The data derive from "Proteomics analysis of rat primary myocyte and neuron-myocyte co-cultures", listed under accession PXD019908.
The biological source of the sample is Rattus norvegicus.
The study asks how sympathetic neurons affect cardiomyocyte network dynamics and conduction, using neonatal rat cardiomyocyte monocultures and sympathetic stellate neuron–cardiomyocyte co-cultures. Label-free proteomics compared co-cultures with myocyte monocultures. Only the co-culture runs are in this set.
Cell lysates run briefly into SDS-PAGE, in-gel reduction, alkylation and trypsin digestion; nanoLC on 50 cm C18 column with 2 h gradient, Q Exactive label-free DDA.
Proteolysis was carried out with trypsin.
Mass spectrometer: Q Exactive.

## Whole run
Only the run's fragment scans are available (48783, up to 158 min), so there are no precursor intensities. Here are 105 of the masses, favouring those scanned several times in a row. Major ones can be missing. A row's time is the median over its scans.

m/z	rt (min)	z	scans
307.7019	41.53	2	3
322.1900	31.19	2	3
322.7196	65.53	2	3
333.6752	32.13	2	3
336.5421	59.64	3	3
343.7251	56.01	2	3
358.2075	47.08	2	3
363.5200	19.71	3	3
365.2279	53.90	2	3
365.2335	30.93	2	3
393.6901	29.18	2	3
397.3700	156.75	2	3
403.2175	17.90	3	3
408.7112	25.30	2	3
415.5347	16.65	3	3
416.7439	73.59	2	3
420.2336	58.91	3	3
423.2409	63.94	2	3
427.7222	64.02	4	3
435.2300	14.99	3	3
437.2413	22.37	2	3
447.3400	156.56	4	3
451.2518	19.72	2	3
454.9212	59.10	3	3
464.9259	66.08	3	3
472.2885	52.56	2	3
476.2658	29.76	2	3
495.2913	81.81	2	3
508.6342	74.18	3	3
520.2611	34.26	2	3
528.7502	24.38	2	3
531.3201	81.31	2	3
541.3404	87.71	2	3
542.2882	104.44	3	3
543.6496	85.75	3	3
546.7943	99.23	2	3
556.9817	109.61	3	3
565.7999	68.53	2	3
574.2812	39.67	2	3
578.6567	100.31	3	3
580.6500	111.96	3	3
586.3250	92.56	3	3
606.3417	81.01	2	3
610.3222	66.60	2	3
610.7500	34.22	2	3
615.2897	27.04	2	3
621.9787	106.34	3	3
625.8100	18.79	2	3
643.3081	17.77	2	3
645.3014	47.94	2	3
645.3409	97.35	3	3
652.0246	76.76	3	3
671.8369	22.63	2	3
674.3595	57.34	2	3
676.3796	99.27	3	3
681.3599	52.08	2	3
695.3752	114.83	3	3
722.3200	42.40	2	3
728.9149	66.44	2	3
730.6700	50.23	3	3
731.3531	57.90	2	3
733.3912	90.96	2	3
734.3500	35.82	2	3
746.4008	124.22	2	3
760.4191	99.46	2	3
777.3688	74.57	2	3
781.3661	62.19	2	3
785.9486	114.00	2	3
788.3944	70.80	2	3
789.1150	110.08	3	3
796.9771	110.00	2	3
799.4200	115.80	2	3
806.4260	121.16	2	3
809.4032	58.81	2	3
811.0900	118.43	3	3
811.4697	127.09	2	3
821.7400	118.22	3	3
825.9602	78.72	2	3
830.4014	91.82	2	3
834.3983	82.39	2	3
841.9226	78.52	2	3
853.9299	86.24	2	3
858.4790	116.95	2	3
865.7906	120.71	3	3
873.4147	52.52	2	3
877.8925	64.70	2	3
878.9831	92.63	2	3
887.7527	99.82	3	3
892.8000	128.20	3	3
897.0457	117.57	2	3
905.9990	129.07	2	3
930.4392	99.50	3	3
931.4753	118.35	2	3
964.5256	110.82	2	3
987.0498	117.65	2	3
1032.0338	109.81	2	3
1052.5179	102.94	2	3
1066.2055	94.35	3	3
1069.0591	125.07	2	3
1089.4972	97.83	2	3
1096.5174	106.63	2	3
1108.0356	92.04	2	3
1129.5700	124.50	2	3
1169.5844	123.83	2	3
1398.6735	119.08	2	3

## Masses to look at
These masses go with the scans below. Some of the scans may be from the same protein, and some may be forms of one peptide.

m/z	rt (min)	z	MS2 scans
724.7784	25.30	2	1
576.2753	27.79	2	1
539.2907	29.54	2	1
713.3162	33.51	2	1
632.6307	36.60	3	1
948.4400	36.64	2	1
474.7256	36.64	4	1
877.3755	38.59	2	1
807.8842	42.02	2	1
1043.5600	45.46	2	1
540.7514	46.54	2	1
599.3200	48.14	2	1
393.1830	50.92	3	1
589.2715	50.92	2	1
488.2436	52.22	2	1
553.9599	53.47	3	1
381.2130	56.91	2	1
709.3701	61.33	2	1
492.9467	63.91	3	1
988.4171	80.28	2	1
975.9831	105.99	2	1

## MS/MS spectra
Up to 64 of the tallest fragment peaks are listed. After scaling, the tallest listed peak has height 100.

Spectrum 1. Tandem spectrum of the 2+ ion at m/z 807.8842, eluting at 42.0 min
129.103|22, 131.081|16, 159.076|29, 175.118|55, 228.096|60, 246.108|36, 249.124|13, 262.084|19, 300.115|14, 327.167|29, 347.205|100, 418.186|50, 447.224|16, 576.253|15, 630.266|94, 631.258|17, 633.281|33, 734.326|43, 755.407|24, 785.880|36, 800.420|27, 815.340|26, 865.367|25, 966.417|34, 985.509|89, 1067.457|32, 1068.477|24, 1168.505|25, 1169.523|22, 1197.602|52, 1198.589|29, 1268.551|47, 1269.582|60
Interpretation: TC[Carbamidomethyl]RPDGGAPQLDTAR
ID confidence: 90%
Protein: Fibulin-2 (Fbln2, G3V6X1)
Explained peaks: 175.118 is y1 | 262.084 is b2 | 347.205 is y3 | 418.186 is b3 | 630.266 is b5 | 800.420 is y7 | 815.340 is b8 | 985.509 is y10 | 1197.602 is y12 | 1268.551 is b12

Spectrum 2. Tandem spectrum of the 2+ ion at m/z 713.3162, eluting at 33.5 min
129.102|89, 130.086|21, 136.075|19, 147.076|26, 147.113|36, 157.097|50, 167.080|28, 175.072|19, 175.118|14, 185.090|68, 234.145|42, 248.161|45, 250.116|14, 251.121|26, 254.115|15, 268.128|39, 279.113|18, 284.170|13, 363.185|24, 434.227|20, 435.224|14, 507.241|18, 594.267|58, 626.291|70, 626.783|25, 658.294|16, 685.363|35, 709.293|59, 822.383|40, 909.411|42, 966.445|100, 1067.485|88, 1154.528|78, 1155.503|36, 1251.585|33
Interpretation: SSPSTGSLDSGSESK
ID confidence: 99%
Protein: Arf-GAP with coiled-coil, ANK repeat and PH domain-containing protein 2 (Acap2, Q5FVC7)
Explained peaks: 129.102 is y1-H2O | 130.086 is y1-NH3 | 147.076 is a2 | 147.113 is y1 | 157.097 is internal-SP-CO | 167.080 is internal-SP-H2O | 175.072 is b2 | 185.090 is internal-SP | 234.145 is y2 | 254.115 is b3-H2O | 363.185 is y3 | 507.241 is y5 | 594.267 is y6 | 626.291 is y13^2 | 709.293 is y7 | 822.383 is y8 | 909.411 is y9 | 966.445 is y10 | 1067.485 is y11 | 1154.528 is y12 | 1251.585 is y13

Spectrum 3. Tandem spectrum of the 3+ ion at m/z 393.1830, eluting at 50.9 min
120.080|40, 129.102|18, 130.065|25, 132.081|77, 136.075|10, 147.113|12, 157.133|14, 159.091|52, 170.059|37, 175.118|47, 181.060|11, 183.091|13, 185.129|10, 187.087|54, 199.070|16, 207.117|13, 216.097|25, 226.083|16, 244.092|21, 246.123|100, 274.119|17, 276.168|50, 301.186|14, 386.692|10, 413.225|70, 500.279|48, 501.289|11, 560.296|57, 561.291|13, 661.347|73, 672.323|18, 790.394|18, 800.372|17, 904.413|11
Interpretation: SWNETFHTR
ID confidence: 99%
Protein: ATP synthase peripheral stalk subunit d, mitochondrial (Atp5pd, P31399)
Explained peaks: 120.080 is Imm-F | 159.091 is Imm-W | 175.118 is y1 | 207.117 is y3^2 | 216.097 is internal-NE-CO | 226.083 is internal-NE-H2O | 244.092 is internal-NE | 246.123 is a2 | 274.119 is b2 | 276.168 is y2 | 386.692 is y6-H2O^2 | 413.225 is y3 | 560.296 is y4 | 661.347 is y5 | 790.394 is y6 | 904.413 is y7

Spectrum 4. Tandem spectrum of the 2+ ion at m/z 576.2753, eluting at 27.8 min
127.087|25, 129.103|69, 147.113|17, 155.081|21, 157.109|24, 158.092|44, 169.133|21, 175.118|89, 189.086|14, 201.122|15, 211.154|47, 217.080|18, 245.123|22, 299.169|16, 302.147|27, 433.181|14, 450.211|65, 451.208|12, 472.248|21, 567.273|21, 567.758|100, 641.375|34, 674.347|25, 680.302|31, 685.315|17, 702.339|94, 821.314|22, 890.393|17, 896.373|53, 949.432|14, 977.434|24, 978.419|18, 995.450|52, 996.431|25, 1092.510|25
Interpretation: RVSETEMGSR
ID confidence: 99%
Protein: Fibulin-2 (Fbln2, G3V6X1)
Explained peaks: 157.109 is y1-H2O | 158.092 is y1-NH3 | 175.118 is y1 | 189.086 is internal-SE-CO | 217.080 is internal-SE | 245.123 is y2-NH3 | 302.147 is y3-NH3 | 433.181 is y4-NH3 | 450.211 is y4 | 472.248 is b4 | 567.273 is precursor-H2O^2 | 567.758 is precursor-NH3^2 | 674.347 is a6 | 680.302 is y6 | 685.315 is b6-NH3 | 702.339 is b6 | 890.393 is b8 | 896.373 is y8 | 949.432 is a9 | 977.434 is b9 | 978.419 is y9-NH3 | 995.450 is y9

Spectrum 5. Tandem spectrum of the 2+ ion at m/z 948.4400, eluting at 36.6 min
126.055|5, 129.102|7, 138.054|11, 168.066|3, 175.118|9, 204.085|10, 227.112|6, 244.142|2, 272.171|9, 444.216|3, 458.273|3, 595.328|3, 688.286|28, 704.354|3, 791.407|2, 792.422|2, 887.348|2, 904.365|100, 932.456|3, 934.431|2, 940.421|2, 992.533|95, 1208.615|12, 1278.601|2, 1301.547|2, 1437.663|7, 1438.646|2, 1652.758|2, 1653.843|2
Interpretation: SRAEEDTDPNSVHSVPR
ID confidence: 99%
Protein: Fibulin-2 (Fbln2, G3V6X1)
Explained peaks: 175.118 is y1 | 227.112 is b2-NH3 | 244.142 is b2 | 272.171 is y2 | 444.216 is b4 | 458.273 is y4 | 595.328 is y5 | 688.286 is b6 | 887.348 is b8-NH3 | 904.365 is b8 | 992.533 is y9 | 1208.615 is y11 | 1301.547 is b12 | 1438.646 is b13 | 1652.758 is y15

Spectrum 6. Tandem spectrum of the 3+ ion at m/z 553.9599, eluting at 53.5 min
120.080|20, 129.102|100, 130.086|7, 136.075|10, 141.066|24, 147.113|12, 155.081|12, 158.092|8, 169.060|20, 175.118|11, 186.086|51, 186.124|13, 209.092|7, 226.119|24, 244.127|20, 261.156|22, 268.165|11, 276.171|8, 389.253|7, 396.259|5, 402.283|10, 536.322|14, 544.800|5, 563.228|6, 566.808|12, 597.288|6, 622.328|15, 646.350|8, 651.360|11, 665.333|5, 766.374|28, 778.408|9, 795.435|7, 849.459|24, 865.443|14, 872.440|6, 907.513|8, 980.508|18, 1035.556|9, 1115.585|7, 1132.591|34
Interpretation: ANVDKPGLVDDFKNK
ID confidence: 99%
Protein: ATP synthase peripheral stalk subunit d, mitochondrial (Atp5pd, P31399)
Explained peaks: 120.080 is Imm-F | 129.102 is y1-H2O | 130.086 is y1-NH3 | 147.113 is y1 | 155.081 is internal-PG | 158.092 is a2 | 169.060 is b2-NH3 | 186.086 is b2 | 244.127 is y2-NH3 | 261.156 is y2 | 268.165 is internal-PGL | 276.171 is internal-FK | 389.253 is y3 | 396.259 is internal-KPGL | 536.322 is y4 | 566.808 is y10^2 | 597.288 is internal-PGLVDD | 622.328 is y11-NH3^2 | 665.333 is b7-NH3 | 766.374 is y6 | 778.408 is b8-NH3 | 795.435 is b8 | 865.443 is y7 | 1035.556 is y9 | 1115.585 is y10-NH3 | 1132.591 is y10

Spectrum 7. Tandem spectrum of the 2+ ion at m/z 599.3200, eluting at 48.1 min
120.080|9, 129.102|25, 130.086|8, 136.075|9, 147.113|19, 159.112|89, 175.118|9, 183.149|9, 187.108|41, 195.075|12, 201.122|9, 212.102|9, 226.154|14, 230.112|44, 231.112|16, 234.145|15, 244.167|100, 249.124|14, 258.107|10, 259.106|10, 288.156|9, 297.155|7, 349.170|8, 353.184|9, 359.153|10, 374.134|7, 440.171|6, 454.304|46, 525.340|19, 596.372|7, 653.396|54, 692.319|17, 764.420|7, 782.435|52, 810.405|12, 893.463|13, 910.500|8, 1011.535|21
Interpretation: SVTQEGAAPLPK
ID confidence: 99%
Protein: Fibulin-2 (Fbln2, G3V6X1)
Explained peaks: 129.102 is y1-H2O | 130.086 is y1-NH3 | 147.113 is y1 | 159.112 is a2 | 187.108 is b2 | 201.122 is internal-VT | 212.102 is internal-TQ-H2O | 226.154 is y2-H2O | 230.112 is internal-TQ | 244.167 is y2 | 258.107 is internal-QE | 288.156 is b3 | 297.155 is internal-GAAP | 454.304 is y4 | 525.340 is y5 | 596.372 is y6 | 653.396 is y7 | 764.420 is y8-H2O | 782.435 is y8 | 893.463 is y9-NH3 | 910.500 is y9 | 1011.535 is y10

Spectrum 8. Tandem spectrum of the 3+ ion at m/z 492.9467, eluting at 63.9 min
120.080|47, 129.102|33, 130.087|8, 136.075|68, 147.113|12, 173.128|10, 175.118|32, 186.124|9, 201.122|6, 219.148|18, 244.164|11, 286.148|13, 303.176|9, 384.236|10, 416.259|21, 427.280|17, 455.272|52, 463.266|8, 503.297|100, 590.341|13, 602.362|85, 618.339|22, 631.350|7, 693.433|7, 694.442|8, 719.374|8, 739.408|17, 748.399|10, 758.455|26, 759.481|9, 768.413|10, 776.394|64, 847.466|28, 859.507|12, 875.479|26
Interpretation: RLNAYTGVVSLQR
ID confidence: 99%
Protein: Fibulin-2 (Fbln2, G3V6X1)
Explained peaks: 136.075 is Imm-Y | 173.128 is internal-SL-CO | 175.118 is y1 | 201.122 is internal-SL | 286.148 is y2-NH3 | 303.176 is y2 | 384.236 is b3 | 416.259 is y3 | 427.280 is a4 | 455.272 is b4 | 503.297 is y4 | 590.341 is a5 | 602.362 is y5 | 618.339 is b5 | 719.374 is b6 | 758.455 is y7 | 776.394 is b7 | 859.507 is y8 | 875.479 is b8

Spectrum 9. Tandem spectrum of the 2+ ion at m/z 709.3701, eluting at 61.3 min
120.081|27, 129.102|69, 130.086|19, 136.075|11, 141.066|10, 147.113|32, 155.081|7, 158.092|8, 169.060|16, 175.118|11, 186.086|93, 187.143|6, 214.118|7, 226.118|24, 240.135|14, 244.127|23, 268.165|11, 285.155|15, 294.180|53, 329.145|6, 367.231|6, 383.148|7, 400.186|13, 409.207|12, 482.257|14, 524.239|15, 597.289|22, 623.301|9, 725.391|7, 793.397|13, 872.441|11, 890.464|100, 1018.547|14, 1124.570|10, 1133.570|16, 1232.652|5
Relative to scan 6, this peptide measures about 242.13 Da lighter. The peaks in common include scan 6's b2 and y1. Moved by the same mass: that scan's y6 to 524.239 (y4 here), y7 to 623.301 (y5 here), y10 to 890.464 (y8 here).
Interpretation: ANVDKPGLVDDFK
ID confidence: 99%
Protein: ATP synthase peripheral stalk subunit d, mitochondrial (Atp5pd, P31399)
Explained peaks: 120.081 is Imm-F | 129.102 is y1-H2O | 130.086 is y1-NH3 | 147.113 is y1 | 155.081 is internal-PG | 158.092 is a2 | 169.060 is b2-NH3 | 186.086 is b2 | 214.118 is internal-NV | 244.127 is internal-DK | 268.165 is internal-PGL | 285.155 is b3 | 294.180 is y2 | 329.145 is internal-NVD | 367.231 is internal-PGLV | 400.186 is b4 | 409.207 is y3 | 482.257 is internal-PGLVD | 524.239 is y4 | 597.289 is internal-PGLVDD | 623.301 is y5 | 793.397 is y7 | 872.441 is y8-H2O | 890.464 is y8 | 1018.547 is y9 | 1124.570 is b11 | 1133.570 is y10 | 1232.652 is y11

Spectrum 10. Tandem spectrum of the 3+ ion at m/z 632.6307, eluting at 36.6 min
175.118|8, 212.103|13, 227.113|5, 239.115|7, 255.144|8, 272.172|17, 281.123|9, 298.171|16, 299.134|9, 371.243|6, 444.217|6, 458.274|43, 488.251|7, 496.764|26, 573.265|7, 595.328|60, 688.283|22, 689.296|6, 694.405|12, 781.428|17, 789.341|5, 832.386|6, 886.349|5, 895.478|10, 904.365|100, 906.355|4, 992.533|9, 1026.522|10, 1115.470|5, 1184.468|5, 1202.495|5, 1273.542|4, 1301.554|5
Same neutral mass as scan 5, in a different charge state and at about the same time. Shared peaks include that scan's b6, b8, b12, y1, y2, y4, y5 and y9.
Interpretation: SRAEEDTDPNSVHSVPR
ID confidence: 99%
Protein: Fibulin-2 (Fbln2, G3V6X1)
Explained peaks: 175.118 is y1 | 212.103 is internal-PN | 227.113 is b2-NH3 | 255.144 is y2-NH3 | 272.172 is y2 | 281.123 is internal-PNS-H2O | 298.171 is y5^2 | 299.134 is internal-PNS | 371.243 is y3 | 444.217 is b4 | 458.274 is y4 | 488.251 is y9-NH3^2 | 496.764 is y9^2 | 573.265 is b5 | 595.328 is y5 | 688.283 is b6 | 694.405 is y6 | 781.428 is y7 | 789.341 is b7 | 886.349 is b8-H2O | 895.478 is y8 | 904.365 is b8 | 992.533 is y9 | 1115.470 is b10 | 1184.468 is b11-H2O | 1202.495 is b11 | 1301.554 is b12

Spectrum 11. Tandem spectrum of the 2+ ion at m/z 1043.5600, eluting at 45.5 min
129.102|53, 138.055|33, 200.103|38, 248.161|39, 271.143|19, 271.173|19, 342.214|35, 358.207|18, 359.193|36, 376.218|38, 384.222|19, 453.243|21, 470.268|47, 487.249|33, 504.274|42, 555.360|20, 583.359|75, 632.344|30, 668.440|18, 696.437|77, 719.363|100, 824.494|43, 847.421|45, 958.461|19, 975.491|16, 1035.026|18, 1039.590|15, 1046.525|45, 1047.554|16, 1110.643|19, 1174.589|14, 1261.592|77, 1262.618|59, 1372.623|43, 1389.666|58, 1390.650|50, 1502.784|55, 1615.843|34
Interpretation: no confident match

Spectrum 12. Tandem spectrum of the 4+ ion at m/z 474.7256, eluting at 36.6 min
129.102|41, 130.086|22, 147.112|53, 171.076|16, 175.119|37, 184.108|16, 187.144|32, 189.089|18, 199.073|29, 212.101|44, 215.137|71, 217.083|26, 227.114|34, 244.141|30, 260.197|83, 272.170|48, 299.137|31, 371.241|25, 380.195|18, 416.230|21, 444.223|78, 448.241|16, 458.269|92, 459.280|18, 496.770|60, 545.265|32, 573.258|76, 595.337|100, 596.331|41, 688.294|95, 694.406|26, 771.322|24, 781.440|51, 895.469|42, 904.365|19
The same neutral mass as scan 10, at another charge and at about the same time. Recurring here: scan 10's y2, y3, y4, y5, y6, y7, y8 and y9^2.
Interpretation: SRAEEDTDPNSVHSVPR
ID confidence: 99%
Protein: Fibulin-2 (Fbln2, G3V6X1)
Explained peaks: 175.119 is y1 | 184.108 is internal-PN-CO | 189.089 is internal-DT-CO | 199.073 is internal-DT-H2O | 212.101 is internal-PN | 217.083 is internal-DT | 227.114 is b2-NH3 | 244.141 is b2 | 272.170 is y2 | 299.137 is internal-PNS | 371.241 is y3 | 444.223 is b4 | 448.241 is y8^2 | 458.269 is y4 | 496.770 is y9^2 | 545.265 is y10-H2O^2 | 573.258 is b5 | 595.337 is y5 | 688.294 is b6 | 694.406 is y6 | 771.322 is b7-H2O | 781.440 is y7 | 895.469 is y8 | 904.365 is b8

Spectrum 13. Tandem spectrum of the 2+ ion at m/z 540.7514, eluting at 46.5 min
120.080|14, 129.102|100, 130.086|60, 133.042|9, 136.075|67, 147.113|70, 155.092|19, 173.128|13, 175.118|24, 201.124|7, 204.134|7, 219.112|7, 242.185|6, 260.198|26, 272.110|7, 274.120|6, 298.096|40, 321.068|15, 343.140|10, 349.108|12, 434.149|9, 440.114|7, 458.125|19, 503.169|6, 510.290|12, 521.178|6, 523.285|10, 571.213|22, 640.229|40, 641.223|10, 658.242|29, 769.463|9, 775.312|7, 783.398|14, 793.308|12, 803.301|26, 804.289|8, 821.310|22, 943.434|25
Interpretation: HC[Carbamidomethyl]C[Carbamidomethyl]ISYLK
ID confidence: 99%
Protein: Fibulin-2 (Fbln2, G3V6X1)
Explained peaks: 129.102 is y1-H2O | 130.086 is y1-NH3 | 133.042 is Imm-C(cam) | 136.075 is Imm-Y | 147.113 is y1 | 173.128 is internal-IS-CO | 201.124 is internal-IS | 242.185 is y2-H2O | 260.198 is y2 | 274.120 is internal-C[Carbamidomethyl]I | 298.096 is b2 | 321.068 is internal-C[Carbamidomethyl]C[Carbamidomethyl] | 434.149 is internal-C[Carbamidomethyl]C[Carbamidomethyl]I | 440.114 is b3-H2O | 458.125 is b3 | 510.290 is y4 | 571.213 is b4 | 640.229 is b5-H2O | 658.242 is b5 | 783.398 is y6 | 793.308 is a6 | 803.301 is b6-H2O | 821.310 is b6 | 943.434 is y7

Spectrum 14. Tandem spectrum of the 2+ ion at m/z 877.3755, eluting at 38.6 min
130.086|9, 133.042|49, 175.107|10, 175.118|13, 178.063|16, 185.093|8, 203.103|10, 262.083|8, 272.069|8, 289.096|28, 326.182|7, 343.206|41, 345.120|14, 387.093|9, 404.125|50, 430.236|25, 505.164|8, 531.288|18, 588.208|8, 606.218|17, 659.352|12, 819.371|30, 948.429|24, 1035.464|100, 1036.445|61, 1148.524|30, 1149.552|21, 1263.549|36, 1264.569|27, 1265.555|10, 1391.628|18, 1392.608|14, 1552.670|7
Interpretation: TTC[Carbamidomethyl]QDISEC[Carbamidomethyl]QTSPAR
ID confidence: 99%
Protein: Fibulin-2 (Fbln2, G3V6X1)
Explained peaks: 133.042 is Imm-C(cam) | 175.107 is a2 | 175.118 is y1 | 185.093 is b2-H2O | 203.103 is b2 | 289.096 is internal-C[Carbamidomethyl]Q | 326.182 is y3-NH3 | 343.206 is y3 | 345.120 is b3-H2O | 404.125 is internal-C[Carbamidomethyl]QD | 430.236 is y4 | 531.288 is y5 | 588.208 is b5-H2O | 606.218 is b5 | 659.352 is y6 | 819.371 is y7 | 948.429 is y8 | 1035.464 is y9 | 1148.524 is y10 | 1263.549 is y11 | 1391.628 is y12

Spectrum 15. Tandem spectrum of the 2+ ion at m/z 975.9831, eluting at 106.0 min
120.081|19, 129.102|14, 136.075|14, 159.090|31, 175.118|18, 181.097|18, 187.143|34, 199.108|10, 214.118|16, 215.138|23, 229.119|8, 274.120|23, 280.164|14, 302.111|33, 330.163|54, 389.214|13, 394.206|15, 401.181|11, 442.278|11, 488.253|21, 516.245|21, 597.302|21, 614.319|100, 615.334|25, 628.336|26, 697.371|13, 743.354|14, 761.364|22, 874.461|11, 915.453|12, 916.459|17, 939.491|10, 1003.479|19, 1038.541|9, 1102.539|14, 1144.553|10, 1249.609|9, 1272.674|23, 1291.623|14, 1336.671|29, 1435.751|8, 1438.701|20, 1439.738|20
Interpretation: TIDWVSFVEIM[Oxidation]PQNQK
ID confidence: 99%
Protein: ATP synthase peripheral stalk subunit d, mitochondrial (Atp5pd, P31399)
Explained peaks: 120.081 is Imm-F | 129.102 is y1-H2O | 159.090 is Imm-W | 187.143 is a2 | 215.138 is b2 | 229.119 is internal-ID | 274.120 is internal-DW-CO | 302.111 is internal-DW | 330.163 is b3 | 389.214 is y3 | 401.181 is internal-DWV | 488.253 is a4 | 516.245 is b4 | 597.302 is b5-H2O | 614.319 is y5 | 761.364 is y6 | 874.461 is y7 | 916.459 is y15-H2O^2 | 939.491 is y8-CH4SO | 1003.479 is y8 | 1102.539 is y9 | 1249.609 is y10 | 1336.671 is y11 | 1435.751 is y12

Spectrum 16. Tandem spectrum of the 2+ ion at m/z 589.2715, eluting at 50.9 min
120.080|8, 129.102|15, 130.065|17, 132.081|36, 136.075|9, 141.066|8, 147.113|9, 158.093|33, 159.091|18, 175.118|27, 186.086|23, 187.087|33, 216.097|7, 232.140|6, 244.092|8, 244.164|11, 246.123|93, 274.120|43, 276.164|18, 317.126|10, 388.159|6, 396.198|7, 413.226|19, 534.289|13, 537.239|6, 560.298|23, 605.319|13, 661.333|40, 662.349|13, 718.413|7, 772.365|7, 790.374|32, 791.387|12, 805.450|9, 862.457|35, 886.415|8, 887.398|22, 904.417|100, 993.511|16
Same neutral mass as scan 3, at another charge and at about the same time. The peaks in common include that scan's b2, y1, y2, y3, y4, y5 and y7.
Interpretation: SWNETFHTR
ID confidence: 99%
Protein: ATP synthase peripheral stalk subunit d, mitochondrial (Atp5pd, P31399)
Explained peaks: 120.080 is Imm-F | 158.093 is y1-NH3 | 159.091 is Imm-W | 175.118 is y1 | 216.097 is internal-NE-CO | 244.092 is internal-NE | 246.123 is a2 | 274.120 is b2 | 276.164 is y2 | 388.159 is b3 | 396.198 is y3-NH3 | 413.226 is y3 | 537.239 is y8-NH3^2 | 560.298 is y4 | 661.333 is y5 | 772.365 is y6-H2O | 790.374 is y6 | 886.415 is y7-H2O | 887.398 is y7-NH3 | 904.417 is y7

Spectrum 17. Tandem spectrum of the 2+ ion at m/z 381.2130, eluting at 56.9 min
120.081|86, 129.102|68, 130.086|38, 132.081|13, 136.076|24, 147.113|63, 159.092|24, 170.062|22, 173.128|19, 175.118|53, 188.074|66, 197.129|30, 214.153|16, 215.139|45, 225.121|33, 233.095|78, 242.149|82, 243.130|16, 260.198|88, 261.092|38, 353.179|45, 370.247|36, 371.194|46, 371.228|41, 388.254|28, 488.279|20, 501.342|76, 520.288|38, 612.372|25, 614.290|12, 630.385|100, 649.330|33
Interpretation: MEIGAIK
ID confidence: 99%
Protein: Nucleic acid binding protein (A0ABK0L265)
Explained peaks: 129.102 is y1-H2O | 130.086 is y1-NH3 | 147.113 is y1 | 233.095 is a2 | 242.149 is internal-IGA | 260.198 is y2 | 261.092 is b2 | 370.247 is y4-H2O | 371.194 is internal-EIGA | 371.228 is y4-NH3 | 388.254 is y4 | 501.342 is y5 | 612.372 is y6-H2O | 630.385 is y6

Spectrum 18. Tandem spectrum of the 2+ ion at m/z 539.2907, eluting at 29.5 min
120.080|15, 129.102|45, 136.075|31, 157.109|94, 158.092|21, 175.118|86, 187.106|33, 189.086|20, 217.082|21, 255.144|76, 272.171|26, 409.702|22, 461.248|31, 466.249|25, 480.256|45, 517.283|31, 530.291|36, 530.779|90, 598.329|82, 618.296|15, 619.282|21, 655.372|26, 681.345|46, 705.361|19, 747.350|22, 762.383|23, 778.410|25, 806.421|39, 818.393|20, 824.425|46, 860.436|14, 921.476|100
Interpretation: RPPEPGATPR
ID confidence: 99%
Protein: Fibulin-2 (Fbln2, G3V6X1)
Explained peaks: 157.109 is y1-H2O | 158.092 is y1-NH3 | 175.118 is y1 | 255.144 is y2-NH3 | 272.171 is y2 | 461.248 is y9^2 | 480.256 is b4 | 530.291 is precursor-H2O^2 | 530.779 is precursor-NH3^2 | 598.329 is y6 | 705.361 is b7 | 806.421 is b8 | 824.425 is y8 | 921.476 is y9

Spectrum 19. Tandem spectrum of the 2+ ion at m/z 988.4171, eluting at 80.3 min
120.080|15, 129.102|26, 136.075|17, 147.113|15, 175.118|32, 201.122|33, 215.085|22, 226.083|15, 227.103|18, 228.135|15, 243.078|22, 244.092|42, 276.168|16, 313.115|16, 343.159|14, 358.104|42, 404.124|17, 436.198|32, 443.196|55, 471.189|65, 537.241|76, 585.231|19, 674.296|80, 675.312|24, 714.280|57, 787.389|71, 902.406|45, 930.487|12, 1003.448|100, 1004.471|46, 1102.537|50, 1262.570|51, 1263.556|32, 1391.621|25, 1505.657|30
Interpretation: C[Pyro-carbamidomethyl]VDINEC[Carbamidomethyl]VTDLHTC[Carbamidomethyl]TR
ID confidence: 75%
Close rivals: another sequence or form (confidence 25%)
Protein: Fibulin-2 (Fbln2, G3V6X1), if the peptide is right
Explained peaks: 175.118 is y1 | 201.122 is internal-VT | 215.085 is a2 | 226.083 is internal-NE-H2O | 228.135 is internal-IN | 243.078 is b2 | 244.092 is internal-NE | 276.168 is y2 | 343.159 is internal-DIN | 358.104 is b3 | 404.124 is internal-NEC[Carbamidomethyl] | 436.198 is y3 | 443.196 is a4 | 471.189 is b4 | 537.241 is y4 | 585.231 is b5 | 674.296 is y5 | 714.280 is b6 | 787.389 is y6 | 902.406 is y7 | 1003.448 is y8 | 1102.537 is y9 | 1262.570 is y10 | 1391.621 is y11 | 1505.657 is y12

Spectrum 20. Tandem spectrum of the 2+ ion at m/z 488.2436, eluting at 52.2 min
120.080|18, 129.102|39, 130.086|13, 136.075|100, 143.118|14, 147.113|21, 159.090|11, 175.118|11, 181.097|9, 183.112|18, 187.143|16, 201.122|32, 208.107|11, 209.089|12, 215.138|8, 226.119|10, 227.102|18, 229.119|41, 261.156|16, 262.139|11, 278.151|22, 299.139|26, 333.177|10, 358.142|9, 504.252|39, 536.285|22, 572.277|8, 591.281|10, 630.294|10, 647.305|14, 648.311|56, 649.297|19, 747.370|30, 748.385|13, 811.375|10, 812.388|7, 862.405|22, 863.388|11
Interpretation: LDVGSPEMK
ID confidence: 99%
Protein: B-cell receptor-associated protein (Bcap31, A0A0G2JXK2)
Explained peaks: 129.102 is y1-H2O | 130.086 is y1-NH3 | 147.113 is y1 | 201.122 is a2 | 229.119 is b2 | 278.151 is y2 | 358.142 is internal-PEM | 504.252 is y4 | 591.281 is y5 | 630.294 is y6-H2O | 648.311 is y6 | 747.370 is y7 | 811.375 is b8-H2O | 862.405 is y8

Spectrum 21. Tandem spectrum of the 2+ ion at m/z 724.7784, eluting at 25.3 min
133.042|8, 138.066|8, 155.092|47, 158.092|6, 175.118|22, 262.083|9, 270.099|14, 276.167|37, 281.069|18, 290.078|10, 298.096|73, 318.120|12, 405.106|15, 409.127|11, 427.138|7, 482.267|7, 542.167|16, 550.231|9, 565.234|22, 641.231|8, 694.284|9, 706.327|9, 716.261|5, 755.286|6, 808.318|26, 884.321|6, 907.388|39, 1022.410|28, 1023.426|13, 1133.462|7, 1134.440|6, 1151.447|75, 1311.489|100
Interpretation: HC[Carbamidomethyl]EDVNEC[Carbamidomethyl]ETR
ID confidence: 99%
Protein: Fibulin-2 (Fbln2, G3V6X1)
Explained peaks: 133.042 is Imm-C(cam) | 158.092 is y1-NH3 | 175.118 is y1 | 262.083 is internal-C[Carbamidomethyl]E-CO | 270.099 is a2 | 276.167 is y2 | 290.078 is internal-C[Carbamidomethyl]E | 298.096 is b2 | 405.106 is internal-C[Carbamidomethyl]ED | 409.127 is b3-H2O | 427.138 is b3 | 542.167 is b4 | 565.234 is y4 | 641.231 is b5 | 694.284 is y5 | 716.261 is precursor-NH3^2 | 755.286 is b6 | 808.318 is y6 | 884.321 is b7 | 907.388 is y7 | 1022.410 is y8 | 1133.462 is y9-H2O | 1134.440 is y9-NH3 | 1151.447 is y9 | 1311.489 is y10

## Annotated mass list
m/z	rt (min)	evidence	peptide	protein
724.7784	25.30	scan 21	HC[Carbamidomethyl]EDVNEC[Carbamidomethyl]ETR	Fbln2
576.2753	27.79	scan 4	RVSETEMGSR	Fbln2
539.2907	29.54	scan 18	RPPEPGATPR	Fbln2
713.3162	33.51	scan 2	SSPSTGSLDSGSESK	Acap2
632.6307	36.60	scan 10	SRAEEDTDPNSVHSVPR	Fbln2
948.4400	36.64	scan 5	SRAEEDTDPNSVHSVPR	Fbln2
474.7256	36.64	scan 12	SRAEEDTDPNSVHSVPR	Fbln2
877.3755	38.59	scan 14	TTC[Carbamidomethyl]QDISEC[Carbamidomethyl]QTSPAR	Fbln2
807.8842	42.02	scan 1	TC[Carbamidomethyl]RPDGGAPQLDTAR	Fbln2
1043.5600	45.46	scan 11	unassigned	-
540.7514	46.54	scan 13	HC[Carbamidomethyl]C[Carbamidomethyl]ISYLK	Fbln2
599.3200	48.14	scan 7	SVTQEGAAPLPK	Fbln2
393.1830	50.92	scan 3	SWNETFHTR	Atp5pd
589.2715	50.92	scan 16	SWNETFHTR	Atp5pd
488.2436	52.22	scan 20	LDVGSPEMK	Bcap31
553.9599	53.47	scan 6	ANVDKPGLVDDFKNK	Atp5pd
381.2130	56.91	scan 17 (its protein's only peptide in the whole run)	MEIGAIK	Nucleic acid binding protein (A0ABK0L265) (rests on one peptide)
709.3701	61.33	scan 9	ANVDKPGLVDDFK	Atp5pd
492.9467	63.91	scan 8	RLNAYTGVVSLQR	Fbln2
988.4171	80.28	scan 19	C[Pyro-carbamidomethyl]VDINEC[Carbamidomethyl]VTDLHTC[Carbamidomethyl]TR (uncertain)	Fbln2, if the peptide is right
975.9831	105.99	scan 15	TIDWVSFVEIM[Oxidation]PQNQK	Atp5pd

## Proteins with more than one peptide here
- Scans 1, 4, 5, 7, 8, 10, 12, 13, 14, 18 and 21: 9 peptides of Fibulin-2 (Fbln2, G3V6X1). These scans cover residues 337-348, 406-422, 469-476, 557-576, 634-648, 978-988, 1109-1123 and 1172-1184 of its 1222 residues. Scan 19 may belong here too.
- Scans 3, 6, 9, 15 and 16: 4 peptides of ATP synthase peripheral stalk subunit d, mitochondrial (Atp5pd, P31399). These scans cover residues 10-25, 33-41 and 59-73 of its 161 residues.